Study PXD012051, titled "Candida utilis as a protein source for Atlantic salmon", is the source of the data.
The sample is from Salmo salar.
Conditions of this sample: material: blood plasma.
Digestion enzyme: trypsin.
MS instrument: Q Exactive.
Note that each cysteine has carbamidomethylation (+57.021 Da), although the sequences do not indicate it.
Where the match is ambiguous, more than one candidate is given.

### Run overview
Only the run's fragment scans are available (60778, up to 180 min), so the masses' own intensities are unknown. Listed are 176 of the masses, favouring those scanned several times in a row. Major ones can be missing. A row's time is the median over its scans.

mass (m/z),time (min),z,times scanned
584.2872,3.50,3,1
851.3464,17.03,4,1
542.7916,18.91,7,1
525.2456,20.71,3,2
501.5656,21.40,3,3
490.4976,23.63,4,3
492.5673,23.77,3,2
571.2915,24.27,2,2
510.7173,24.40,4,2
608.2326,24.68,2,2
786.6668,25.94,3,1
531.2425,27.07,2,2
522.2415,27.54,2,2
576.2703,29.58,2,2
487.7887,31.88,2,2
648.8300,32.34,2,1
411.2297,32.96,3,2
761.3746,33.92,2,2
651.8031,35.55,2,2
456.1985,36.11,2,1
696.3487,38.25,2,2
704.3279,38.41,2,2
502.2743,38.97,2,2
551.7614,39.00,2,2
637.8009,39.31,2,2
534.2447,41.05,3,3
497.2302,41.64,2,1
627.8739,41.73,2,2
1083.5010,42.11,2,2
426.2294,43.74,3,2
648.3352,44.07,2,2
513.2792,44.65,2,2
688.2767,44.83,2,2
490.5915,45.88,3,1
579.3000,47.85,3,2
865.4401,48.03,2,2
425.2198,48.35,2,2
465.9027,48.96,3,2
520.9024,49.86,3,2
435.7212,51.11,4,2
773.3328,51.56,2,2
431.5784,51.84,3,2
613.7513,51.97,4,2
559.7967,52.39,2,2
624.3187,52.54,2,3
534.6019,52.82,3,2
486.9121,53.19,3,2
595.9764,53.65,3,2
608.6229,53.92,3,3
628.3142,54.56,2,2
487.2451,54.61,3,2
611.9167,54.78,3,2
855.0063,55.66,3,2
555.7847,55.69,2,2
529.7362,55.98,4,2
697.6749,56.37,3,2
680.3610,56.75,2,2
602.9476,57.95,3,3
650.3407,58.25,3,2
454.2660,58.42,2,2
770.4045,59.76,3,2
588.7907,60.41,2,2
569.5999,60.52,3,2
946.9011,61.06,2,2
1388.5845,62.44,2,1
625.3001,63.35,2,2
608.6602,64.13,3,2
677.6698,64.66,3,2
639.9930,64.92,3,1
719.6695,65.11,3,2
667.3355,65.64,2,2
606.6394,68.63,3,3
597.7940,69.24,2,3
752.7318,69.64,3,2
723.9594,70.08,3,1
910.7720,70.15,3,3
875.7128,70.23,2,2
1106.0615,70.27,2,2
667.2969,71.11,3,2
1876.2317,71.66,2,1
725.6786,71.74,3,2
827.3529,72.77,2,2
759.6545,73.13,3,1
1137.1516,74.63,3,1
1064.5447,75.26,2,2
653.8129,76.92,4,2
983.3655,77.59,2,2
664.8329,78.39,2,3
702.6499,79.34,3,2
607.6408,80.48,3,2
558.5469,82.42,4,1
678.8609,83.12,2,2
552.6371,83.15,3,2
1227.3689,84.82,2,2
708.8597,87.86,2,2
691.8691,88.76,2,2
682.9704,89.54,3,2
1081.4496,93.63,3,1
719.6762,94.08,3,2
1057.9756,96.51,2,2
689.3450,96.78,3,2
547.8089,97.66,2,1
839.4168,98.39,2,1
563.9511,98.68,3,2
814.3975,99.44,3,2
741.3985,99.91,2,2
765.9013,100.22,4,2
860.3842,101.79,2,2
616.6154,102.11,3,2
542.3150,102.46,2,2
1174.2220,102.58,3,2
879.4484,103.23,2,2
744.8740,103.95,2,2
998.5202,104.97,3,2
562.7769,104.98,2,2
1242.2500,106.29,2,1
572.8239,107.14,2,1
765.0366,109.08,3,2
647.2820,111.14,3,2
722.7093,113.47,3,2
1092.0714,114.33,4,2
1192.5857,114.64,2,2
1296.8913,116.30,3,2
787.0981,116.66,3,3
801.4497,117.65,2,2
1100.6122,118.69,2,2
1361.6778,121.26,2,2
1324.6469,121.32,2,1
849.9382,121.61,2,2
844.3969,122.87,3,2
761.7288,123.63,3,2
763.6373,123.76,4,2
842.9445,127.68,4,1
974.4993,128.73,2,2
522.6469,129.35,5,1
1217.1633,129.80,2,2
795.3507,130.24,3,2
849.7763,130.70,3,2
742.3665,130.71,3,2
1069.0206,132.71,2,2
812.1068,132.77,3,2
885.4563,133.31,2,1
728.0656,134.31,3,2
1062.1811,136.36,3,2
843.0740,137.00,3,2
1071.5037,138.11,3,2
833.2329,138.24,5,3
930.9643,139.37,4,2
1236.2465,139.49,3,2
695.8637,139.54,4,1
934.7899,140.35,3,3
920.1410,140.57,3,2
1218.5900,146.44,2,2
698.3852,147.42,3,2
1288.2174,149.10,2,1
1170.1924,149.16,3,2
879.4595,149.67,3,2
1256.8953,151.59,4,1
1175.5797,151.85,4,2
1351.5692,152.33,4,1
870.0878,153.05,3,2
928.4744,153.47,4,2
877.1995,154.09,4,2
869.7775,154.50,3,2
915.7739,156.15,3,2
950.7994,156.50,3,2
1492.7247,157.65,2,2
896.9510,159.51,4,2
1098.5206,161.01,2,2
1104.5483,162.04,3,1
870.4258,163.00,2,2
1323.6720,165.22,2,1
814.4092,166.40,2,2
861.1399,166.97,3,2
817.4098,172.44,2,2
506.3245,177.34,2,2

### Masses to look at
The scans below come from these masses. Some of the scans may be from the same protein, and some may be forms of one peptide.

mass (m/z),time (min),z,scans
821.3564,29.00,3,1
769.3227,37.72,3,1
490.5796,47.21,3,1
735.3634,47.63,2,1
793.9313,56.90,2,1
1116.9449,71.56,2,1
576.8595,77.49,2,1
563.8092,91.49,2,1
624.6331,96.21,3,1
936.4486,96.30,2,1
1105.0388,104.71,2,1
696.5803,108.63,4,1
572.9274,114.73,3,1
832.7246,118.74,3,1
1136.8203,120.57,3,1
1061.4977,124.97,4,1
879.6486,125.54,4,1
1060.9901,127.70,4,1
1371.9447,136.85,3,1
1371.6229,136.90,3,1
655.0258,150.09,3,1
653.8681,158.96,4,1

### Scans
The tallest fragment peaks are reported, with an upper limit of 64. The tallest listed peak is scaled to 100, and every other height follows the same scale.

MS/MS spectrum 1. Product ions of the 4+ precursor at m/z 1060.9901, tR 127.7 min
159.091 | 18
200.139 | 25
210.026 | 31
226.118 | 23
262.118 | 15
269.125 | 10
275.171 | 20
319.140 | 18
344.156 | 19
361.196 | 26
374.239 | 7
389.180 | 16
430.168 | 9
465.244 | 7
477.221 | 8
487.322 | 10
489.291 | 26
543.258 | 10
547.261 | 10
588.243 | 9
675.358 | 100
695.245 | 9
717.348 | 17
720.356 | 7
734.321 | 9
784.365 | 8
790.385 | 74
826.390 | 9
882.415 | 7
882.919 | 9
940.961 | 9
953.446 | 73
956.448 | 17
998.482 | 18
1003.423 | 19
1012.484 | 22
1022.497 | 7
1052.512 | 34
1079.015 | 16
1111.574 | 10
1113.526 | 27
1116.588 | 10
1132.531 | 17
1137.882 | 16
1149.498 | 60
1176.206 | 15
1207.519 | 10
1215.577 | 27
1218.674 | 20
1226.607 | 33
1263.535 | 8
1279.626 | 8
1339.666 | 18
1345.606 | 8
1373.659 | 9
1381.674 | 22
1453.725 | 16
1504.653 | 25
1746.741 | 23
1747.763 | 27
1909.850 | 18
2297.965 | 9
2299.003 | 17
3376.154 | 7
Fragment assignments:
489.291,y3 +WRK
675.358,y5 +GE
790.385,y6 +N(+0.98)
953.446,y7 +Y
477.221,y7²⁺
1052.512,y8 +V
1215.577,y9 +Y
1504.653,y11 +CE
1746.741,y14 +GGQ
734.321,y17³⁺ +QYY
2297.965,y18 +P
1149.498,y18²⁺
1263.535,y20²⁺ +LD
344.156,b4
269.125,b3-H2O
588.243,b6-NH3
1012.484,b19-NH3²⁺
226.118,internal PQ
262.118,internal FN
319.140,internal GFN
389.180,internal PQY
465.244,internal DHVL
159.091,immonium W
Suggested sequence: GTQGFNILTGEFVDHVLDPQYYGGQCEYVYN(+0.98)GEWRK
ID confidence: fairly confident
Protein: Complement component C8 alpha chain (c8a, A0A1S3LZ65)

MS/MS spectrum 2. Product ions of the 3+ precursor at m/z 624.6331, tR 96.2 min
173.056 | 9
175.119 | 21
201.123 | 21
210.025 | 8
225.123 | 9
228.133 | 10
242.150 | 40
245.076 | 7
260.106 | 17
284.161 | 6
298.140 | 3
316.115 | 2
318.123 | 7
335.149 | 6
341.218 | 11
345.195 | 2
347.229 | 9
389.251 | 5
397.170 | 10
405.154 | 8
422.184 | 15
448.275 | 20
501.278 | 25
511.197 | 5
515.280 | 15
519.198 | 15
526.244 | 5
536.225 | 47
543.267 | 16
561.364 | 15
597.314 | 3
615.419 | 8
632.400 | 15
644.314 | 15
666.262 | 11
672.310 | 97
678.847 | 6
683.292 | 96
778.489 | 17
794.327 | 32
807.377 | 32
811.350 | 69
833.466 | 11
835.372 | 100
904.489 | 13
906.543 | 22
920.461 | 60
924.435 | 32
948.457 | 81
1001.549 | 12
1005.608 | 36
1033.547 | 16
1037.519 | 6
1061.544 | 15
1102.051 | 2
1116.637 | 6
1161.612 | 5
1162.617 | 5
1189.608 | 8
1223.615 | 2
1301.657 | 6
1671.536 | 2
Fragment assignments:
175.119,y1 +R
335.149,y2 +C
422.184,y3 +S
536.225,y4 +N
683.292,y5 +F
811.350,y6 +Q
924.435,y7 +L
1037.519,y8 +L
543.267,b4
672.310,b5 +E
835.372,b6 +Y
948.457,b7 +L
1061.544,b8 +L
1189.608,b9 +Q
318.123,y2-NH3
405.154,y3-NH3
519.198,y4-NH3
666.262,y5-NH3
794.327,y6-NH3
397.170,y6-H2O²⁺
526.244,b4-NH3
644.314,a5
807.377,a6
920.461,a7
1033.547,a8
1161.612,a9
242.150,internal LQ
1162.617,a9+i
Suggested sequence: RAWEEYLLQFNSCR
ID confidence: confident
Protein: Complement component C8 alpha chain (c8a, A0A1S3LZ65)

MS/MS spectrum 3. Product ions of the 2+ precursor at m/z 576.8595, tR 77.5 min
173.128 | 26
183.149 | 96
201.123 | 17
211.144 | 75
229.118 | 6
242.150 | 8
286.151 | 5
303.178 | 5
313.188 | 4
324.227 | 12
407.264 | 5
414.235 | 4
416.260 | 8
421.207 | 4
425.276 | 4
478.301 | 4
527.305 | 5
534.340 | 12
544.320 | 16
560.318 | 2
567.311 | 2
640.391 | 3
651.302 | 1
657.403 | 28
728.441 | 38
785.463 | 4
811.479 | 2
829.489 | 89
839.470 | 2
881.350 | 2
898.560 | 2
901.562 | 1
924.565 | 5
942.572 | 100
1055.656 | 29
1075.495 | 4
Fragment assignments:
829.489,y7
942.572,y8 +L
1055.656,y9 +I
211.144,b2 +PI
324.227,b3 +L
811.479,y7-H2O
924.565,y8-H2O
183.149,a2
201.123,internal LD-CO
229.118,internal LD
Suggested sequence: PILDKILANR
ID confidence: tentative

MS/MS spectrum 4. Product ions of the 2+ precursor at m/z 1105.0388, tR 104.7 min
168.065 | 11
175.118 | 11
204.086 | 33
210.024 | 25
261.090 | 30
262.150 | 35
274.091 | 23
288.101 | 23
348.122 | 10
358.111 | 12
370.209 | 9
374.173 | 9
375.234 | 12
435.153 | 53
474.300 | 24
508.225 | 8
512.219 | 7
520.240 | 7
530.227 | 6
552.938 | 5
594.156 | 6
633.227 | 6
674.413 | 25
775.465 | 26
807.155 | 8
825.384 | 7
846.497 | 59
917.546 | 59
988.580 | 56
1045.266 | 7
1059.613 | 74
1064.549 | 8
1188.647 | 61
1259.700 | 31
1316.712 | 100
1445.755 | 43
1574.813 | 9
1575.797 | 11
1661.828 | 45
Fragment assignments:
175.118,y1 +R
262.150,y2 +S
375.234,y3 +I
474.300,y4 +V
674.413,y6 +SL
775.465,y7 +T
846.497,y8 +A
917.546,y9 +A
988.580,y10 +A
1059.613,y11 +A
1188.647,y12 +E
1259.700,y13 +A
1316.712,y14 +G
1445.755,y15 +E
1661.828,y17 +SE
435.153,b4
288.101,b3-H2O
530.227,b5-H2O
261.090,internal ME
348.122,internal SME
374.173,internal MEI
Suggested sequence: SSMEISEEGAEAAAATSLVISR
ID confidence: confident
Protein: a variant or close relative of Alpha-2-antiplasmin isoform X1 (LOC106581172, A0ABM3DLQ9)

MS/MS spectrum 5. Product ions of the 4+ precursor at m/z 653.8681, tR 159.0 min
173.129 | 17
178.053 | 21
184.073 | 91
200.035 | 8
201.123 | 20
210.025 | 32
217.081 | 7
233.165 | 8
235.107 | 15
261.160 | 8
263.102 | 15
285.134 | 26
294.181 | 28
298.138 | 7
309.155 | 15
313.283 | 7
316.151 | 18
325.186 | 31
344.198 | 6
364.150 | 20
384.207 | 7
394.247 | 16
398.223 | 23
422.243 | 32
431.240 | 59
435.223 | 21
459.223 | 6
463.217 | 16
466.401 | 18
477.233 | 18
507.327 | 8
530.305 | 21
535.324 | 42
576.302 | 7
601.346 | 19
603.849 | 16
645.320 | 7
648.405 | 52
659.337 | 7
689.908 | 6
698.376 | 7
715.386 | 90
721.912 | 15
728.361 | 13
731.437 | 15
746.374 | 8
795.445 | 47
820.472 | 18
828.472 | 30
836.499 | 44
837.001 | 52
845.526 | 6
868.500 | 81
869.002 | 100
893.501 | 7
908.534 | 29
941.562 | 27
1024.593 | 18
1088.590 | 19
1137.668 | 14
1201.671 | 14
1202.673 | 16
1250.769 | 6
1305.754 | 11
Fragment assignments:
294.181,y2 +FK
431.240,y3 +H
530.305,y4 +V
601.346,y5 +A
715.386,y6 +N
828.472,y7 +I
941.562,y8 +L
1088.590,y9 +M(+15.99)
1201.671,y10 +L
868.500,y15²⁺
201.123,b2 +VT
316.151,b3 +D
463.217,b4 +F
576.302,b5 +L
1024.593,y9-CH4SO
1250.769,y11-CH4SO
836.499,y15-CH4SO²⁺
298.138,b3-H2O
659.337,b6-H2O
746.374,b7-H2O
173.129,a2
435.223,a4
309.155,internal PPN
325.186,internal PNL
364.150,internal TDF
477.233,internal TDFL
535.324,internal PPNLL
648.405,internal PPNLLL
837.001,y15-CH4SO²⁺+i
869.002,y15²⁺+i
1202.673,y10+i
Suggested sequence: VTDFLTSLPPNLLLM(+15.99)LINAVHFK
ID confidence: confident
Protein: Alpha-2-antiplasmin isoform X1 (LOC106581172, A0ABM3DLQ9)

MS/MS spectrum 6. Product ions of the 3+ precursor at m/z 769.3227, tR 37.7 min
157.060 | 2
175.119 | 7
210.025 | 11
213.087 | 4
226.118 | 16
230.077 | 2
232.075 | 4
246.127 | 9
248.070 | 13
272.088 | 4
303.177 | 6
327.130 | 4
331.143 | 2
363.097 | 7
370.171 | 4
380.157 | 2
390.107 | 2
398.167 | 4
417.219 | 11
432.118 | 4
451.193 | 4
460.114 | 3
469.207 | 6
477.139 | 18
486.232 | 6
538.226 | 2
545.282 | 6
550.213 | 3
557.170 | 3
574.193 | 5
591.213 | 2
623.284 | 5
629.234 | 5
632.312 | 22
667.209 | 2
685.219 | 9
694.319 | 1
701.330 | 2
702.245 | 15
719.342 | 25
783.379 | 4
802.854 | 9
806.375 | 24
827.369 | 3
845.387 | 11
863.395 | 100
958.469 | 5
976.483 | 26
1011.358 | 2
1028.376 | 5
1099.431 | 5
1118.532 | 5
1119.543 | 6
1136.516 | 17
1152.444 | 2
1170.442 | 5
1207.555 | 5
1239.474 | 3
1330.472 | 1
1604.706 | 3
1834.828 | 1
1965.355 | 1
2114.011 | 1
Fragment assignments:
175.119,y1 +R
303.177,y2 +Q
417.219,y3 +N
545.282,y4 +Q
632.312,y5 +S
719.342,y6 +S
806.375,y7 +S
863.395,y8 +G
976.483,y9 +L
1136.516,y10 +C
1207.555,y11 +A
1604.706,y16
802.854,y16²⁺
248.070,b2 +SC
363.097,b3 +D
477.139,b4 +N
574.193,b5 +P
702.245,b6 +Q
1028.376,b10
1170.442,b12 +AA
1330.472,b13 +C
701.330,y6-H2O
845.387,y8-H2O
958.469,y9-H2O
460.114,b4-NH3
557.170,b5-NH3
685.219,b6-NH3
1011.358,b10-NH3
1152.444,b12-H2O
213.087,internal PD
226.118,internal PQ
230.077,internal DN
232.075,internal AC
327.130,internal DNP
331.143,internal CLG
390.107,internal CDN
398.167,internal QPDG
469.207,internal PDGGAA
Suggested sequence: SCDNPQPDGGAACLGSSSQNQR
ID confidence: confident
Protein: Complement component C8 alpha chain (c8a, A0A1S3LZ65)

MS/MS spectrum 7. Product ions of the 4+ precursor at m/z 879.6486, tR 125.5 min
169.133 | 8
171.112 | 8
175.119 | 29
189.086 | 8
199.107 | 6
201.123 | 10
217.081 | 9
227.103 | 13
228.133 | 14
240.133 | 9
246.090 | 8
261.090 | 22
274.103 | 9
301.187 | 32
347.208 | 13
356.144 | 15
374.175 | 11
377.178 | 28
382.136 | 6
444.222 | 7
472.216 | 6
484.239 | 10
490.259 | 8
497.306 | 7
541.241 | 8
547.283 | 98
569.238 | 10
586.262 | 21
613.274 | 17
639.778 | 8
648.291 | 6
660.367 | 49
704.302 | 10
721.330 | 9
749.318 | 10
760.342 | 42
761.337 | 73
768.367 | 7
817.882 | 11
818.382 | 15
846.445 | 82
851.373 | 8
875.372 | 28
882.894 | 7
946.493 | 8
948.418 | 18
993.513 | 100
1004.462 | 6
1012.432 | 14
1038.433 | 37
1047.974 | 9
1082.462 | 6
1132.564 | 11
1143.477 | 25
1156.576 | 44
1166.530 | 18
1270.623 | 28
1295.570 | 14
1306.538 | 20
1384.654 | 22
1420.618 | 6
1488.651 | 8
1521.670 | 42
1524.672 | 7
Fragment assignments:
175.119,y1 +R
613.274,y5
760.342,y6 +F
875.372,y7 +D
1038.433,y8 +Y
1166.530,y9 +K
1295.570,y10 +E
648.291,y10²⁺
1521.670,y12 +PE
761.337,y12²⁺
817.882,y13²⁺ +L
1004.462,y16²⁺ +LME
1047.974,y17²⁺ +S
217.081,b2 +SE
274.103,b3 +G
768.367,b7
1012.432,b9 +ED
1143.477,b10 +M
1306.538,b11 +Y
639.778,y10-NH3²⁺
704.302,y11-NH3²⁺
1488.651,b13-H2O
189.086,a2
356.144,internal PEE
374.175,internal LME
382.136,internal HED
484.239,internal PEEK
818.382,y13²⁺+i
Suggested sequence: SEGLMLHEDMYLSLMELPEEKYDFGMYSR as its M+2 isotope
ID confidence: confident
Protein: Complement component C8 alpha chain (c8a, A0A1S3LZ65)

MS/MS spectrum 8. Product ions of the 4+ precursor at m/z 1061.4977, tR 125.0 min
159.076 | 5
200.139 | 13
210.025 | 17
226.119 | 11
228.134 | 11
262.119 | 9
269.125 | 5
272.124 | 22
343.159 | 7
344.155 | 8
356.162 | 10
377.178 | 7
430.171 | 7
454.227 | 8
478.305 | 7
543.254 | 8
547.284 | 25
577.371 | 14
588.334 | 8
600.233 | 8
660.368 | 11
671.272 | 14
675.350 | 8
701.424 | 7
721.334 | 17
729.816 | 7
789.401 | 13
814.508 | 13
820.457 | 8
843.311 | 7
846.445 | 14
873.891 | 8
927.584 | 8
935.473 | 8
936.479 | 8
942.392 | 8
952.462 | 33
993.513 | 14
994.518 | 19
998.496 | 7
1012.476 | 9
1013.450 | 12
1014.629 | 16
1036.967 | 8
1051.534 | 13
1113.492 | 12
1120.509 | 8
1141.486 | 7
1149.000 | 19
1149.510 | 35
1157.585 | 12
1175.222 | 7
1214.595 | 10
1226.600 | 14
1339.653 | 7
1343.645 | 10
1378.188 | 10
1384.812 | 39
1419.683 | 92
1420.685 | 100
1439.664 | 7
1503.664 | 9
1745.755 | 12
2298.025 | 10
Fragment assignments:
675.350,y5
789.401,y6 +N
952.462,y7 +Y
1051.534,y8 +V
1214.595,y9 +Y
1343.645,y10 +E
1503.664,y11 +C
1745.755,y14 +GGQ
1149.000,y18²⁺
159.076,b2 +GT
344.155,b4 +QG
269.125,b3-H2O
1012.476,b19-NH3²⁺
1149.510,y18²⁺+i
Suggested sequence: GTQGFNILTGEFVDHVLDPQYYGGQCEYVYNGEWRK as its M+3 isotope
ID confidence: fairly confident
Protein: Complement component C8 alpha chain (c8a, A0A1S3LZ65)

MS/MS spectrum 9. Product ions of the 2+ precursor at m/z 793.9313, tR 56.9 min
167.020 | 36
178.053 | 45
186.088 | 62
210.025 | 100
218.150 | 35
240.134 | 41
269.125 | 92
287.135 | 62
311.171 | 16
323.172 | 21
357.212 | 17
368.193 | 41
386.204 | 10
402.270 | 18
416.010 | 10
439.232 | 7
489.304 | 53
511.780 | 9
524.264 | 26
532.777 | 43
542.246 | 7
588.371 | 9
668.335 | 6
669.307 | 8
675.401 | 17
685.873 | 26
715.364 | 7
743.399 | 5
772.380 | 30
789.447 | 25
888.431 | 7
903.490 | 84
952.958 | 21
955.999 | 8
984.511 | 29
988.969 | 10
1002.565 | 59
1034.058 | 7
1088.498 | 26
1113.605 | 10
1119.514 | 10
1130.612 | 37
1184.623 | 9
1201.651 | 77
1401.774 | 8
Fragment assignments:
218.150,y2 +AK
402.270,y4 +AL
489.304,y5 +S
588.371,y6 +V
675.401,y7 +S
789.447,y8 +N
903.490,y9 +N
1002.565,y10 +V
1130.612,y11 +Q
1201.651,y12 +A
1401.774,y14 +TV
186.088,b2 +GQ
287.135,b3 +T
386.204,b4 +V
1184.623,y12-NH3
269.125,b3-H2O
368.193,b4-H2O
439.232,b5-H2O
Suggested sequence: GQTVAQVNNSVSALAK
ID confidence: confident
Protein: Myosin heavy chain, fast skeletal muscle-like (LOC106593196, A0ABM3E517)

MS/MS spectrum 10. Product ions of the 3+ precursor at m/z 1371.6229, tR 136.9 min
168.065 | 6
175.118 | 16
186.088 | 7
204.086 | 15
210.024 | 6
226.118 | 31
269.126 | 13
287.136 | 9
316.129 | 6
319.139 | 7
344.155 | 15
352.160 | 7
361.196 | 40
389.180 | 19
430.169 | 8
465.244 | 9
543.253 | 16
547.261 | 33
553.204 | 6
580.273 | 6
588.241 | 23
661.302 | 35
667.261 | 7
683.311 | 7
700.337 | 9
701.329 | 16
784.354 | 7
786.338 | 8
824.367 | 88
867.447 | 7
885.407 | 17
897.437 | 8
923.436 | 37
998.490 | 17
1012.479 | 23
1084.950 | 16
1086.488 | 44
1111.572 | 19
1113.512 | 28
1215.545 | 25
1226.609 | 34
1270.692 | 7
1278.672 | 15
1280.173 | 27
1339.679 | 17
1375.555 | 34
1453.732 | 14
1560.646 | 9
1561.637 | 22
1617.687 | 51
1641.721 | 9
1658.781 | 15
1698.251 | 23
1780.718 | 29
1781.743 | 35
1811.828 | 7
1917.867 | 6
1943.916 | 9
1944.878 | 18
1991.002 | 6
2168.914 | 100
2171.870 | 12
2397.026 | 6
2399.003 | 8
Fragment assignments:
175.118,y1 +R
361.196,y2 +W
547.261,y4 +GE
661.302,y5 +N
824.367,y6 +Y
923.436,y7 +V
1086.488,y8 +Y
1215.545,y9 +E
1375.555,y10 +C
1560.646,y12 +GQ
1617.687,y13 +G
1780.718,y14 +Y
2168.914,y17 +PQY
1084.950,y17²⁺
2397.026,y19 +LD
287.136,b3 +GTQ
344.155,b4 +G
1943.916,b18
1811.828,b32²⁺
269.126,b3-H2O
588.241,b6-NH3
700.337,b7-H2O
701.329,b7-NH3
1012.479,b19-NH3²⁺
186.088,internal QG
226.118,internal PQ
316.129,internal EW
319.139,internal GFN
352.160,internal VDH
389.180,internal PQY
465.244,internal DHVL
1561.637,y12+i
Suggested sequence: GTQGFNILTGEFVDHVLDPQYYGGQCEYVYNGEWR as its M+1 isotope
ID confidence: confident
Protein: Complement component C8 alpha chain (c8a, A0A1S3LZ65)

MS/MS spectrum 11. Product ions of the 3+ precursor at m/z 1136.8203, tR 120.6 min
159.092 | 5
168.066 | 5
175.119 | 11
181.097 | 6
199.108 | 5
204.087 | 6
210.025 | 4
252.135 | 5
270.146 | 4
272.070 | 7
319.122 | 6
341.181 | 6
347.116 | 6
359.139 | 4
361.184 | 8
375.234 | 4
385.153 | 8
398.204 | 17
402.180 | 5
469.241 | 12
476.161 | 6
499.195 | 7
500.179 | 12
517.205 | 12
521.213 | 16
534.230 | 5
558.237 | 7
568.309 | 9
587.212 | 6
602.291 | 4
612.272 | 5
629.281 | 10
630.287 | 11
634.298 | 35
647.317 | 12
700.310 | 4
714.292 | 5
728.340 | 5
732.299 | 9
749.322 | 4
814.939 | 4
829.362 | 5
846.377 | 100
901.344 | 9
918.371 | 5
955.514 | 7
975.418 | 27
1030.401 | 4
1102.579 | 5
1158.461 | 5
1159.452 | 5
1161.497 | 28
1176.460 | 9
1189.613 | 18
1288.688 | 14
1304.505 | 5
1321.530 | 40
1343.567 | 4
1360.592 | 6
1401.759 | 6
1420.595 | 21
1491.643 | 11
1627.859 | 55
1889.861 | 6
Fragment assignments:
175.119,y1 +R
361.184,y3 +GE
181.097,y3²⁺
521.213,y4 +C
634.298,y5 +I
749.322,y6 +D
846.377,y7 +P
975.418,y8 +E
1161.497,y9 +W
1321.530,y10 +C
1420.595,y11 +V
1491.643,y12 +A
402.180,b3 +QCL
517.205,b4 +D
732.299,b6 +SQ
918.371,b7 +W
1176.460,b9 +EE
1360.592,b11 +LA
1304.505,y10-NH3
272.070,b2-NH3
385.153,b3-NH3
499.195,b4-H2O
500.179,b4-NH3
587.212,b5-NH3
714.292,b6-H2O
901.344,b7-NH3
1030.401,b8-NH3
1158.461,b9-H2O
1343.567,b11-NH3
199.108,internal PT
252.135,internal PTA-H2O
270.146,internal PTA
319.122,internal CW-CO
347.116,internal CW
359.139,internal CPT
398.204,internal PTAQ
469.241,internal PTAQA
476.161,internal CWE
568.309,internal PTAQAV
159.092,immonium W
Suggested sequence: QCLDSQWEELACPTAQAVCWEPDICGER
ID confidence: confident
Protein: Complement component C8 alpha chain (c8a, A0A1S3LZ65)
Further peaks fit a co-eluting peptide: SGQFNLPEIVSFGTWHVVTR (2+, m/z 1137.59): y3 375.234, b5 534.230, b6 647.317, y8 955.514, y9 1102.579, y10 1189.613, y12 1401.759, y14 1627.859

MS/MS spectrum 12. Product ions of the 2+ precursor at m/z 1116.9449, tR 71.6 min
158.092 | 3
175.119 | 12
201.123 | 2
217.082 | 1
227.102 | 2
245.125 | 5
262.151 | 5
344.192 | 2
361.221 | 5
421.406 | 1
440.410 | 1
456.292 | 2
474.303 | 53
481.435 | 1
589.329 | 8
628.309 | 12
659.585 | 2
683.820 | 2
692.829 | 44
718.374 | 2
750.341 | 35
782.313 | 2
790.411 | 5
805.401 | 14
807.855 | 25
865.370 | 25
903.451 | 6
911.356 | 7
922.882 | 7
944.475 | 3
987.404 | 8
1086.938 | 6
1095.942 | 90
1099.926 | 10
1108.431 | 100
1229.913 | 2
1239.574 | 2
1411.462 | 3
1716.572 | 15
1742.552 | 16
Fragment assignments: -
Suggested sequence: unknown

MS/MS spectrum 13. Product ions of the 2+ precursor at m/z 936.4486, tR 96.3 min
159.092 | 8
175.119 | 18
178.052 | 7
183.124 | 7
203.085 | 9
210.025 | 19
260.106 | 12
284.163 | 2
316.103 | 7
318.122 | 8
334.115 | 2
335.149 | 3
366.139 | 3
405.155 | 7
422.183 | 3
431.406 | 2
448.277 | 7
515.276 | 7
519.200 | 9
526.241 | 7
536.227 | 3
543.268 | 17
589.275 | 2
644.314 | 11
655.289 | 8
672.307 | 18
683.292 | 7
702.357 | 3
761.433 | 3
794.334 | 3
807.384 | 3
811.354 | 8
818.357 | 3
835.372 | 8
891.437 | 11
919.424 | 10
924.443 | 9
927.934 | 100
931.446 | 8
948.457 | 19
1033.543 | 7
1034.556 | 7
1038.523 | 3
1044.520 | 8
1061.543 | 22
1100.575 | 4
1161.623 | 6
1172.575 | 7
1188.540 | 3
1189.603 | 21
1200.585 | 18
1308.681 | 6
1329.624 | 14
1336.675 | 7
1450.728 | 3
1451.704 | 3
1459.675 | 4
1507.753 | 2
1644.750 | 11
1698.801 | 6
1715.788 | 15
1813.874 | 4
The same neutral mass as scan 2, in a different charge state and at about the same time. Recurring here: scan 2's b9, y1, y2, y3, y4, y5, y6 and y7.
Fragment assignments:
175.119,y1 +R
335.149,y2 +C
422.183,y3 +S
536.227,y4 +N
683.292,y5 +F
811.354,y6 +Q
924.443,y7 +L
1200.585,y9 +YL
1329.624,y10 +E
1644.750,y12 +WE
1715.788,y13 +A
543.268,b4
672.307,b5 +E
835.372,b6 +Y
948.457,b7 +L
1061.543,b8 +L
1189.603,b9 +Q
1336.675,b10 +F
1450.728,b11 +N
318.122,y2-NH3
405.155,y3-NH3
519.200,y4-NH3
794.334,y6-NH3
526.241,b4-NH3
655.289,b5-NH3
818.357,b6-NH3
931.446,b7-NH3
1044.520,b8-NH3
1172.575,b9-NH3
515.276,a4
644.314,a5
807.384,a6
1033.543,a8
1308.681,a10
927.934,prec-NH3²⁺
159.092,immonium W
Suggested sequence: RAWEEYLLQFNSCR
ID confidence: confident
Protein: Complement component C8 alpha chain (c8a, A0A1S3LZ65)

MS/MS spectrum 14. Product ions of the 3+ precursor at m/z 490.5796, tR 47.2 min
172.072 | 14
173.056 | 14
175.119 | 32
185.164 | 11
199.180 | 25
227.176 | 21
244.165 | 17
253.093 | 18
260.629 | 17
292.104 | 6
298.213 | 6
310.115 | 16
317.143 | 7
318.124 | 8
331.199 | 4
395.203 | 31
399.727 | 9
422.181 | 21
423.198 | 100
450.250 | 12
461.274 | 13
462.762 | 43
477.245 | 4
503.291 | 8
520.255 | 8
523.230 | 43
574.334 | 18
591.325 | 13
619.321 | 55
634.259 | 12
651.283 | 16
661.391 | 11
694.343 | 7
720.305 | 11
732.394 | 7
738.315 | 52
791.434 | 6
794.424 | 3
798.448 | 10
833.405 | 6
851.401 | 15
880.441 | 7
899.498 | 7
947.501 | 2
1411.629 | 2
Fragment assignments:
175.119,y1 +R
422.181,y3 +SC
523.230,y4 +T
651.283,y5 +Q
738.315,y6 +S
851.401,y7 +L
253.093,b2 +HD
310.115,b3 +G
423.198,b4 +I
520.255,b5 +P
260.629,b5²⁺
619.321,b6 +V
947.501,b9 +LSQ
318.124,y2-NH3
634.259,y5-NH3
317.143,y5-H2O²⁺
720.305,y6-H2O
292.104,b3-H2O
395.203,a4
591.325,a6
173.056,internal DG
Suggested sequence: HDGIPVLSQTSCR
ID confidence: fairly confident
Protein: Complement component C8 alpha chain (c8a, A0A1S3LZ65)

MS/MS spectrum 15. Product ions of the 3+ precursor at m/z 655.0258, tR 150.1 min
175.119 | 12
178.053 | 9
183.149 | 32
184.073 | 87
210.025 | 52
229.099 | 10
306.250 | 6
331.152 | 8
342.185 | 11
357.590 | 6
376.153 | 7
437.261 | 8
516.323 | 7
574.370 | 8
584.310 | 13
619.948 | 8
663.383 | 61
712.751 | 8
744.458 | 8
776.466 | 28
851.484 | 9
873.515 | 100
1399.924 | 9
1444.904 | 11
Fragment assignments:
175.119,y1 +R
516.323,y4 +ELV
663.383,y5 +F
776.466,y6 +I
873.515,y7 +P
437.261,y7²⁺
229.099,b2 +PM
342.185,b3 +L
584.310,b5 +IE
Suggested sequence: PMLIEYETLPIFELVR
ID confidence: confident
Protein: Complement component C8 alpha chain (c8a, A0A1S3LZ65)

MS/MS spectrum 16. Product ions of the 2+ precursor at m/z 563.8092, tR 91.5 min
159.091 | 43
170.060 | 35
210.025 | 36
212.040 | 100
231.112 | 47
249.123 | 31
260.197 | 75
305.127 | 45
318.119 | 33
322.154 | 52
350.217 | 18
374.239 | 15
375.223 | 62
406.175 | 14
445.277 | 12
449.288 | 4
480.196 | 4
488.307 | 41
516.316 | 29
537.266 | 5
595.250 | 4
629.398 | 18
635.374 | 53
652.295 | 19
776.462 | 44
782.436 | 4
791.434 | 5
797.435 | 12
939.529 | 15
Fragment assignments:
374.239,y4
445.277,y5 +A
516.316,y6 +A
629.398,y7 +I
776.462,y8 +F
939.529,y9 +Y
322.154,a2
159.091,immonium W
Suggested sequence: WYFIAAAGVK as its M+1 isotope
ID confidence: confident
Protein: Apolipoprotein M (apom, A0A1S3NZG5)

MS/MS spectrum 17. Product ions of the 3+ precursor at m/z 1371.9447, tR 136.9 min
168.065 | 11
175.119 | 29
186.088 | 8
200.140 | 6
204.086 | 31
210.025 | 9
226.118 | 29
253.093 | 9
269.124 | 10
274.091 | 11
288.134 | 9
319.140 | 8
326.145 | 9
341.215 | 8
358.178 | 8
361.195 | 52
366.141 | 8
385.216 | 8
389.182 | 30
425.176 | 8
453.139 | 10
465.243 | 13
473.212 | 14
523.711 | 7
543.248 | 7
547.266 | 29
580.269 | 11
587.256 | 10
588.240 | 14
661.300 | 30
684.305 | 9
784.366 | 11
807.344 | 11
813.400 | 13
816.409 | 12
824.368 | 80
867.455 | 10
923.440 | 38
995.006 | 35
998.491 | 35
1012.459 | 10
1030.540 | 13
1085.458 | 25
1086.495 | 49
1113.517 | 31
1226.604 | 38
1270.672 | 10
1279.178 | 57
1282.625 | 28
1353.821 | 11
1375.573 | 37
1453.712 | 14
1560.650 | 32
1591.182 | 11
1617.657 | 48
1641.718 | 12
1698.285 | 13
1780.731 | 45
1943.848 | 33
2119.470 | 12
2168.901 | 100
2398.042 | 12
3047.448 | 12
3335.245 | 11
Fragment assignments:
175.119,y1 +R
361.195,y2 +W
547.266,y4 +GE
661.300,y5 +N
824.368,y6 +Y
923.440,y7 +V
1086.495,y8 +Y
1375.573,y10 +CE
1560.650,y12 +GQ
1617.657,y13 +G
1780.731,y14 +Y
1085.458,y17²⁺ +PQ(+0.98)Y
2398.042,y19 +LD
1591.182,y26²⁺
1641.718,y27²⁺ +T
1698.285,y28²⁺ +L
807.344,y6-NH3
269.124,b3-H2O
326.145,b4-H2O
473.212,b5-H2O
587.256,b6-H2O
588.240,b6-NH3
186.088,internal QG
253.093,internal DH
319.140,internal GFN
465.243,internal DHVL
Suggested sequence: GTQGFNILTGEFVDHVLDPQ(+0.98)YYGGQCEYVYNGEWR as its M+1 isotope
ID confidence: fairly confident
Protein: Complement component C8 alpha chain (c8a, A0A1S3LZ65)

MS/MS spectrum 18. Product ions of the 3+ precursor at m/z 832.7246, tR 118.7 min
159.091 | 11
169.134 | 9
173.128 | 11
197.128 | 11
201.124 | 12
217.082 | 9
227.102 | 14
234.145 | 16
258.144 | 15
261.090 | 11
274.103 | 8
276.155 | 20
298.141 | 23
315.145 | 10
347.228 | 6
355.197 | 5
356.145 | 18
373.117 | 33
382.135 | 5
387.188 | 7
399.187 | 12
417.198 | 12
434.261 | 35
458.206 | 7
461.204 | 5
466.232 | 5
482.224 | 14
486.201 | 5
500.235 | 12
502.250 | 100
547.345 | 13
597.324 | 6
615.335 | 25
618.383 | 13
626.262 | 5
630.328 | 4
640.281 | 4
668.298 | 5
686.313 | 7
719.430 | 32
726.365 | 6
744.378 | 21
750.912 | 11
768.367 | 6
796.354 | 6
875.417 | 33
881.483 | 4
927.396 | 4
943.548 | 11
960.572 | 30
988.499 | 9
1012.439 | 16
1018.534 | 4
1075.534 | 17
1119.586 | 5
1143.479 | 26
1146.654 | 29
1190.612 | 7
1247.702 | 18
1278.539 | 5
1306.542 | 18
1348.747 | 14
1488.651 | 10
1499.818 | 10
Fragment assignments:
276.155,y2 +EK
502.250,y4 +PE
615.335,y5 +L
744.378,y6 +E
875.417,y7 +M
988.499,y8 +L
1075.534,y9 +S
217.082,b2 +SE
274.103,b3 +G
387.188,b4 +L
768.367,b7 +MLH
1012.439,b9 +ED
1143.479,b10 +M
1306.542,b11 +Y
258.144,y2-H2O
597.324,y5-H2O
726.365,y6-H2O
1488.651,b13-H2O
356.145,internal PEE
382.135,internal HED
461.204,internal SLME
Suggested sequence: SEGLMLHEDMYLSLMELPEEK as its M+2 isotope
ID confidence: confident
Protein: Complement component C8 alpha chain (c8a, A0A1S3LZ65)

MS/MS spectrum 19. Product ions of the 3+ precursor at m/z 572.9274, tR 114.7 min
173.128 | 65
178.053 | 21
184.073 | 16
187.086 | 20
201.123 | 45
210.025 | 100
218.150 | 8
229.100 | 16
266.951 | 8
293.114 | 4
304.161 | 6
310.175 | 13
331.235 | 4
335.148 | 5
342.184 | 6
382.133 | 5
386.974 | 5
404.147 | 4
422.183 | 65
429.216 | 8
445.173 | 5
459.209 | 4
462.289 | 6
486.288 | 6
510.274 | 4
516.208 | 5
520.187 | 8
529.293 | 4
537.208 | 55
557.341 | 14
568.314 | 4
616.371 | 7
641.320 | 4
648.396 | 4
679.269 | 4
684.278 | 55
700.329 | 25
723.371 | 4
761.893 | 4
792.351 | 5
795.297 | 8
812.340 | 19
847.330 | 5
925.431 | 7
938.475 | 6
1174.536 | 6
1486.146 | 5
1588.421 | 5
Fragment assignments:
335.148,y2 +CR
422.183,y3 +S
537.208,y4 +N(+0.98)
684.278,y5 +F
812.340,y6 +Q
925.431,y7 +L
516.208,b4
679.269,b5 +Y
792.351,b6 +L
520.187,y4-NH3
795.297,y6-NH3
445.173,internal WEE
Suggested sequence: AWEEYLLQFN(+0.98)SCR
ID confidence: confident
Protein: Complement component C8 alpha chain (c8a, A0A1S3LZ65)

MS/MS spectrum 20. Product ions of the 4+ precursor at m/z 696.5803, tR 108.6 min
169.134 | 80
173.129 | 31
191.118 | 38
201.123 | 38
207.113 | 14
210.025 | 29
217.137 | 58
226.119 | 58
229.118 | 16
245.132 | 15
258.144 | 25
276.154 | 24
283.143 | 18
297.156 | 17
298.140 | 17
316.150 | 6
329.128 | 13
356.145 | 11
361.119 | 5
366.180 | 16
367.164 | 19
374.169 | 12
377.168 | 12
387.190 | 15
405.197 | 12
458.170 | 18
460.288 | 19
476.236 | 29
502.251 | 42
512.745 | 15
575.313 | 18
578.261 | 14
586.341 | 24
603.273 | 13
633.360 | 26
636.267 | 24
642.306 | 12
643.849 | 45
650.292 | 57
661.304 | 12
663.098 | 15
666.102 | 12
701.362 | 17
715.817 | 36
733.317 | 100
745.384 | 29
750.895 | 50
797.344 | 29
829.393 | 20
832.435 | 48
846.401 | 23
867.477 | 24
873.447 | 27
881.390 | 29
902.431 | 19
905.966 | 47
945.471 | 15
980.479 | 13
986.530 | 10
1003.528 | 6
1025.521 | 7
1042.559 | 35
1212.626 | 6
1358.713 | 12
Fragment assignments:
276.154,y2 +EK
405.197,y3 +E
502.251,y4 +P
650.292,b11²⁺
715.817,b12²⁺ +M
797.344,b13²⁺ +Y
258.144,y2-H2O
387.190,y3-H2O
Suggested sequence: MRSEGLMLHEDMYLSLMELPEEK as its M+2 isotope
ID confidence: fairly confident
Protein: Complement component C8 alpha chain (c8a, A0A1S3LZ65)

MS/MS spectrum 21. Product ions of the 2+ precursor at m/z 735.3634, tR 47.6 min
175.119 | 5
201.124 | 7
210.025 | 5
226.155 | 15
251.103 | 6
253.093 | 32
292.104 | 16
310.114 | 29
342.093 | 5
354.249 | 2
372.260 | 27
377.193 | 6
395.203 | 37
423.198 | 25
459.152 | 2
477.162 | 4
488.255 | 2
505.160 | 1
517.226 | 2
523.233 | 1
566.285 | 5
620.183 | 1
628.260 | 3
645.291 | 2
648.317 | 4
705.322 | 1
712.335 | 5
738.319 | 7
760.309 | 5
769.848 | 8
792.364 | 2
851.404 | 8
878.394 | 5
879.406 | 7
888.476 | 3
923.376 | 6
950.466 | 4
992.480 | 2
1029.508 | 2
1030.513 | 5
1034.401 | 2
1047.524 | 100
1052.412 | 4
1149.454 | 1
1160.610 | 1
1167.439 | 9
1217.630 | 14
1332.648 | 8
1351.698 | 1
The same neutral mass as scan 14, in a different charge state and at about the same time. Shared peaks include that scan's b2, b3, b4, y1, y4, y6 and y7.
Fragment assignments:
175.119,y1 +R
523.233,y4 +TSC
738.319,y6 +SQ
851.404,y7 +L
950.466,y8 +V
1047.524,y9 +P
1160.610,y10 +I
1217.630,y11 +G
1332.648,y12 +D
253.093,b2 +HD
310.114,b3 +G
423.198,b4 +I
1029.508,y9-H2O
292.104,b3-H2O
395.203,a4
201.124,internal LS
Suggested sequence: HDGIPVLSQTSCR
ID confidence: confident
Protein: Complement component C8 alpha chain (c8a, A0A1S3LZ65)

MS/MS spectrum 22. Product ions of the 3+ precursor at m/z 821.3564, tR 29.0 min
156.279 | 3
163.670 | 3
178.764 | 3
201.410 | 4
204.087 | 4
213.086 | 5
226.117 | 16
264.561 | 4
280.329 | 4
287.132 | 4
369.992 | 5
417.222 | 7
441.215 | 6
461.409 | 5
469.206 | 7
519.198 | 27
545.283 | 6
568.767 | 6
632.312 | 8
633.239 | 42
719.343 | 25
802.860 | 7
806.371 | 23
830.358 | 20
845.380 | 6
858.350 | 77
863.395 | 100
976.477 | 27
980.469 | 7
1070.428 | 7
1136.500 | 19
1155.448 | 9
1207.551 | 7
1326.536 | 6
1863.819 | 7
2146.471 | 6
Relative to scan 6, the neutral mass is about 156.10 Da heavier. Recurring here: scan 6's y5, y6, y7, y8, y9, y10, y11 and y16²⁺. Moved by the same mass: scan 6's b3 to 519.198 (b4 here), b4 to 633.239 (b5 here), b6 to 858.350 (b7 here), b12 to 1326.536 (b13 here).
Fragment assignments:
417.222,y3 +NQR
545.283,y4 +Q
632.312,y5 +S
719.343,y6 +S
806.371,y7 +S
863.395,y8 +G
976.477,y9 +L
1136.500,y10 +C
568.767,y10²⁺
1207.551,y11 +A
802.860,y16²⁺
519.198,b4
633.239,b5 +N
858.350,b7 +PQ
1070.428,b9 +PD
1326.536,b13
845.380,y8-H2O
469.206,b8-H2O²⁺
830.358,a7
213.086,internal PD
226.117,internal PQ
Suggested sequence: RSCDNPQPDGGAACLGSSSQNQR
ID confidence: confident
Protein: Complement component C8 alpha chain (c8a, A0A1S3LZ65)

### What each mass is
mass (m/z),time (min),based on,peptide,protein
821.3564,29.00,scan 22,RSCDNPQPDGGAACLGSSSQNQR,c8a
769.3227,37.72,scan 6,SCDNPQPDGGAACLGSSSQNQR,c8a
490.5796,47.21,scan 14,HDGIPVLSQTSCR,c8a
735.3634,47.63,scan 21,HDGIPVLSQTSCR,c8a
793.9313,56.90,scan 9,GQTVAQVNNSVSALAK,"Myosin heavy chain, fast skeletal muscle-like (A0ABM3E517)"
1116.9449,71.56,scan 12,no label,-
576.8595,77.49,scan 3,PILDKILANR (only a guess),-
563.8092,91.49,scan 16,WYFIAAAGVK as its M+1 isotope,apom
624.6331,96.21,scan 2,RAWEEYLLQFNSCR,c8a
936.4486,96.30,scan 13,RAWEEYLLQFNSCR,c8a
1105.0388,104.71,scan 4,SSMEISEEGAEAAAATSLVISR,a variant or close relative of Alpha-2-antiplasmin isoform X1 (A0ABM3DLQ9)
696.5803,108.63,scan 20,MRSEGLMLHEDMYLSLMELPEEK as its M+2 isotope,c8a
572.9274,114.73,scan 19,AWEEYLLQFN(+0.98)SCR,c8a
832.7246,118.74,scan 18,SEGLMLHEDMYLSLMELPEEK as its M+2 isotope,c8a
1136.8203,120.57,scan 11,QCLDSQWEELACPTAQAVCWEPDICGER,c8a
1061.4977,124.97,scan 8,GTQGFNILTGEFVDHVLDPQYYGGQCEYVYNGEWRK as its M+3 isotope,c8a
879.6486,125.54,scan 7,SEGLMLHEDMYLSLMELPEEKYDFGMYSR as its M+2 isotope,c8a
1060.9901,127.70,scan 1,GTQGFNILTGEFVDHVLDPQYYGGQCEYVYN(+0.98)GEWRK,c8a
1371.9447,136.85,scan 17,GTQGFNILTGEFVDHVLDPQ(+0.98)YYGGQCEYVYNGEWR as its M+1 isotope,c8a
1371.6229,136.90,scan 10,GTQGFNILTGEFVDHVLDPQYYGGQCEYVYNGEWR as its M+1 isotope,c8a
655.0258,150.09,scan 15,PMLIEYETLPIFELVR,c8a
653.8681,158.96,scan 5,VTDFLTSLPPNLLLM(+15.99)LINAVHFK,Alpha-2-antiplasmin isoform X1 (A0ABM3DLQ9)

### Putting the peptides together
- Scans 1, 2, 6, 7, 8, 10, 11, 13, 14, 15, 17, 18, 19, 20, 21 and 22: 12 peptides of Complement component C8 alpha chain (c8a, A0A1S3LZ65). These scans cover residues 104-131, 184-219, 329-359, 485-500, 517-530, 536-548 and 592-614 of its 615 residues.
- Scans 4 and 5: 2 peptides of Alpha-2-antiplasmin isoform X1 (LOC106581172, A0ABM3DLQ9) or of its close relatives.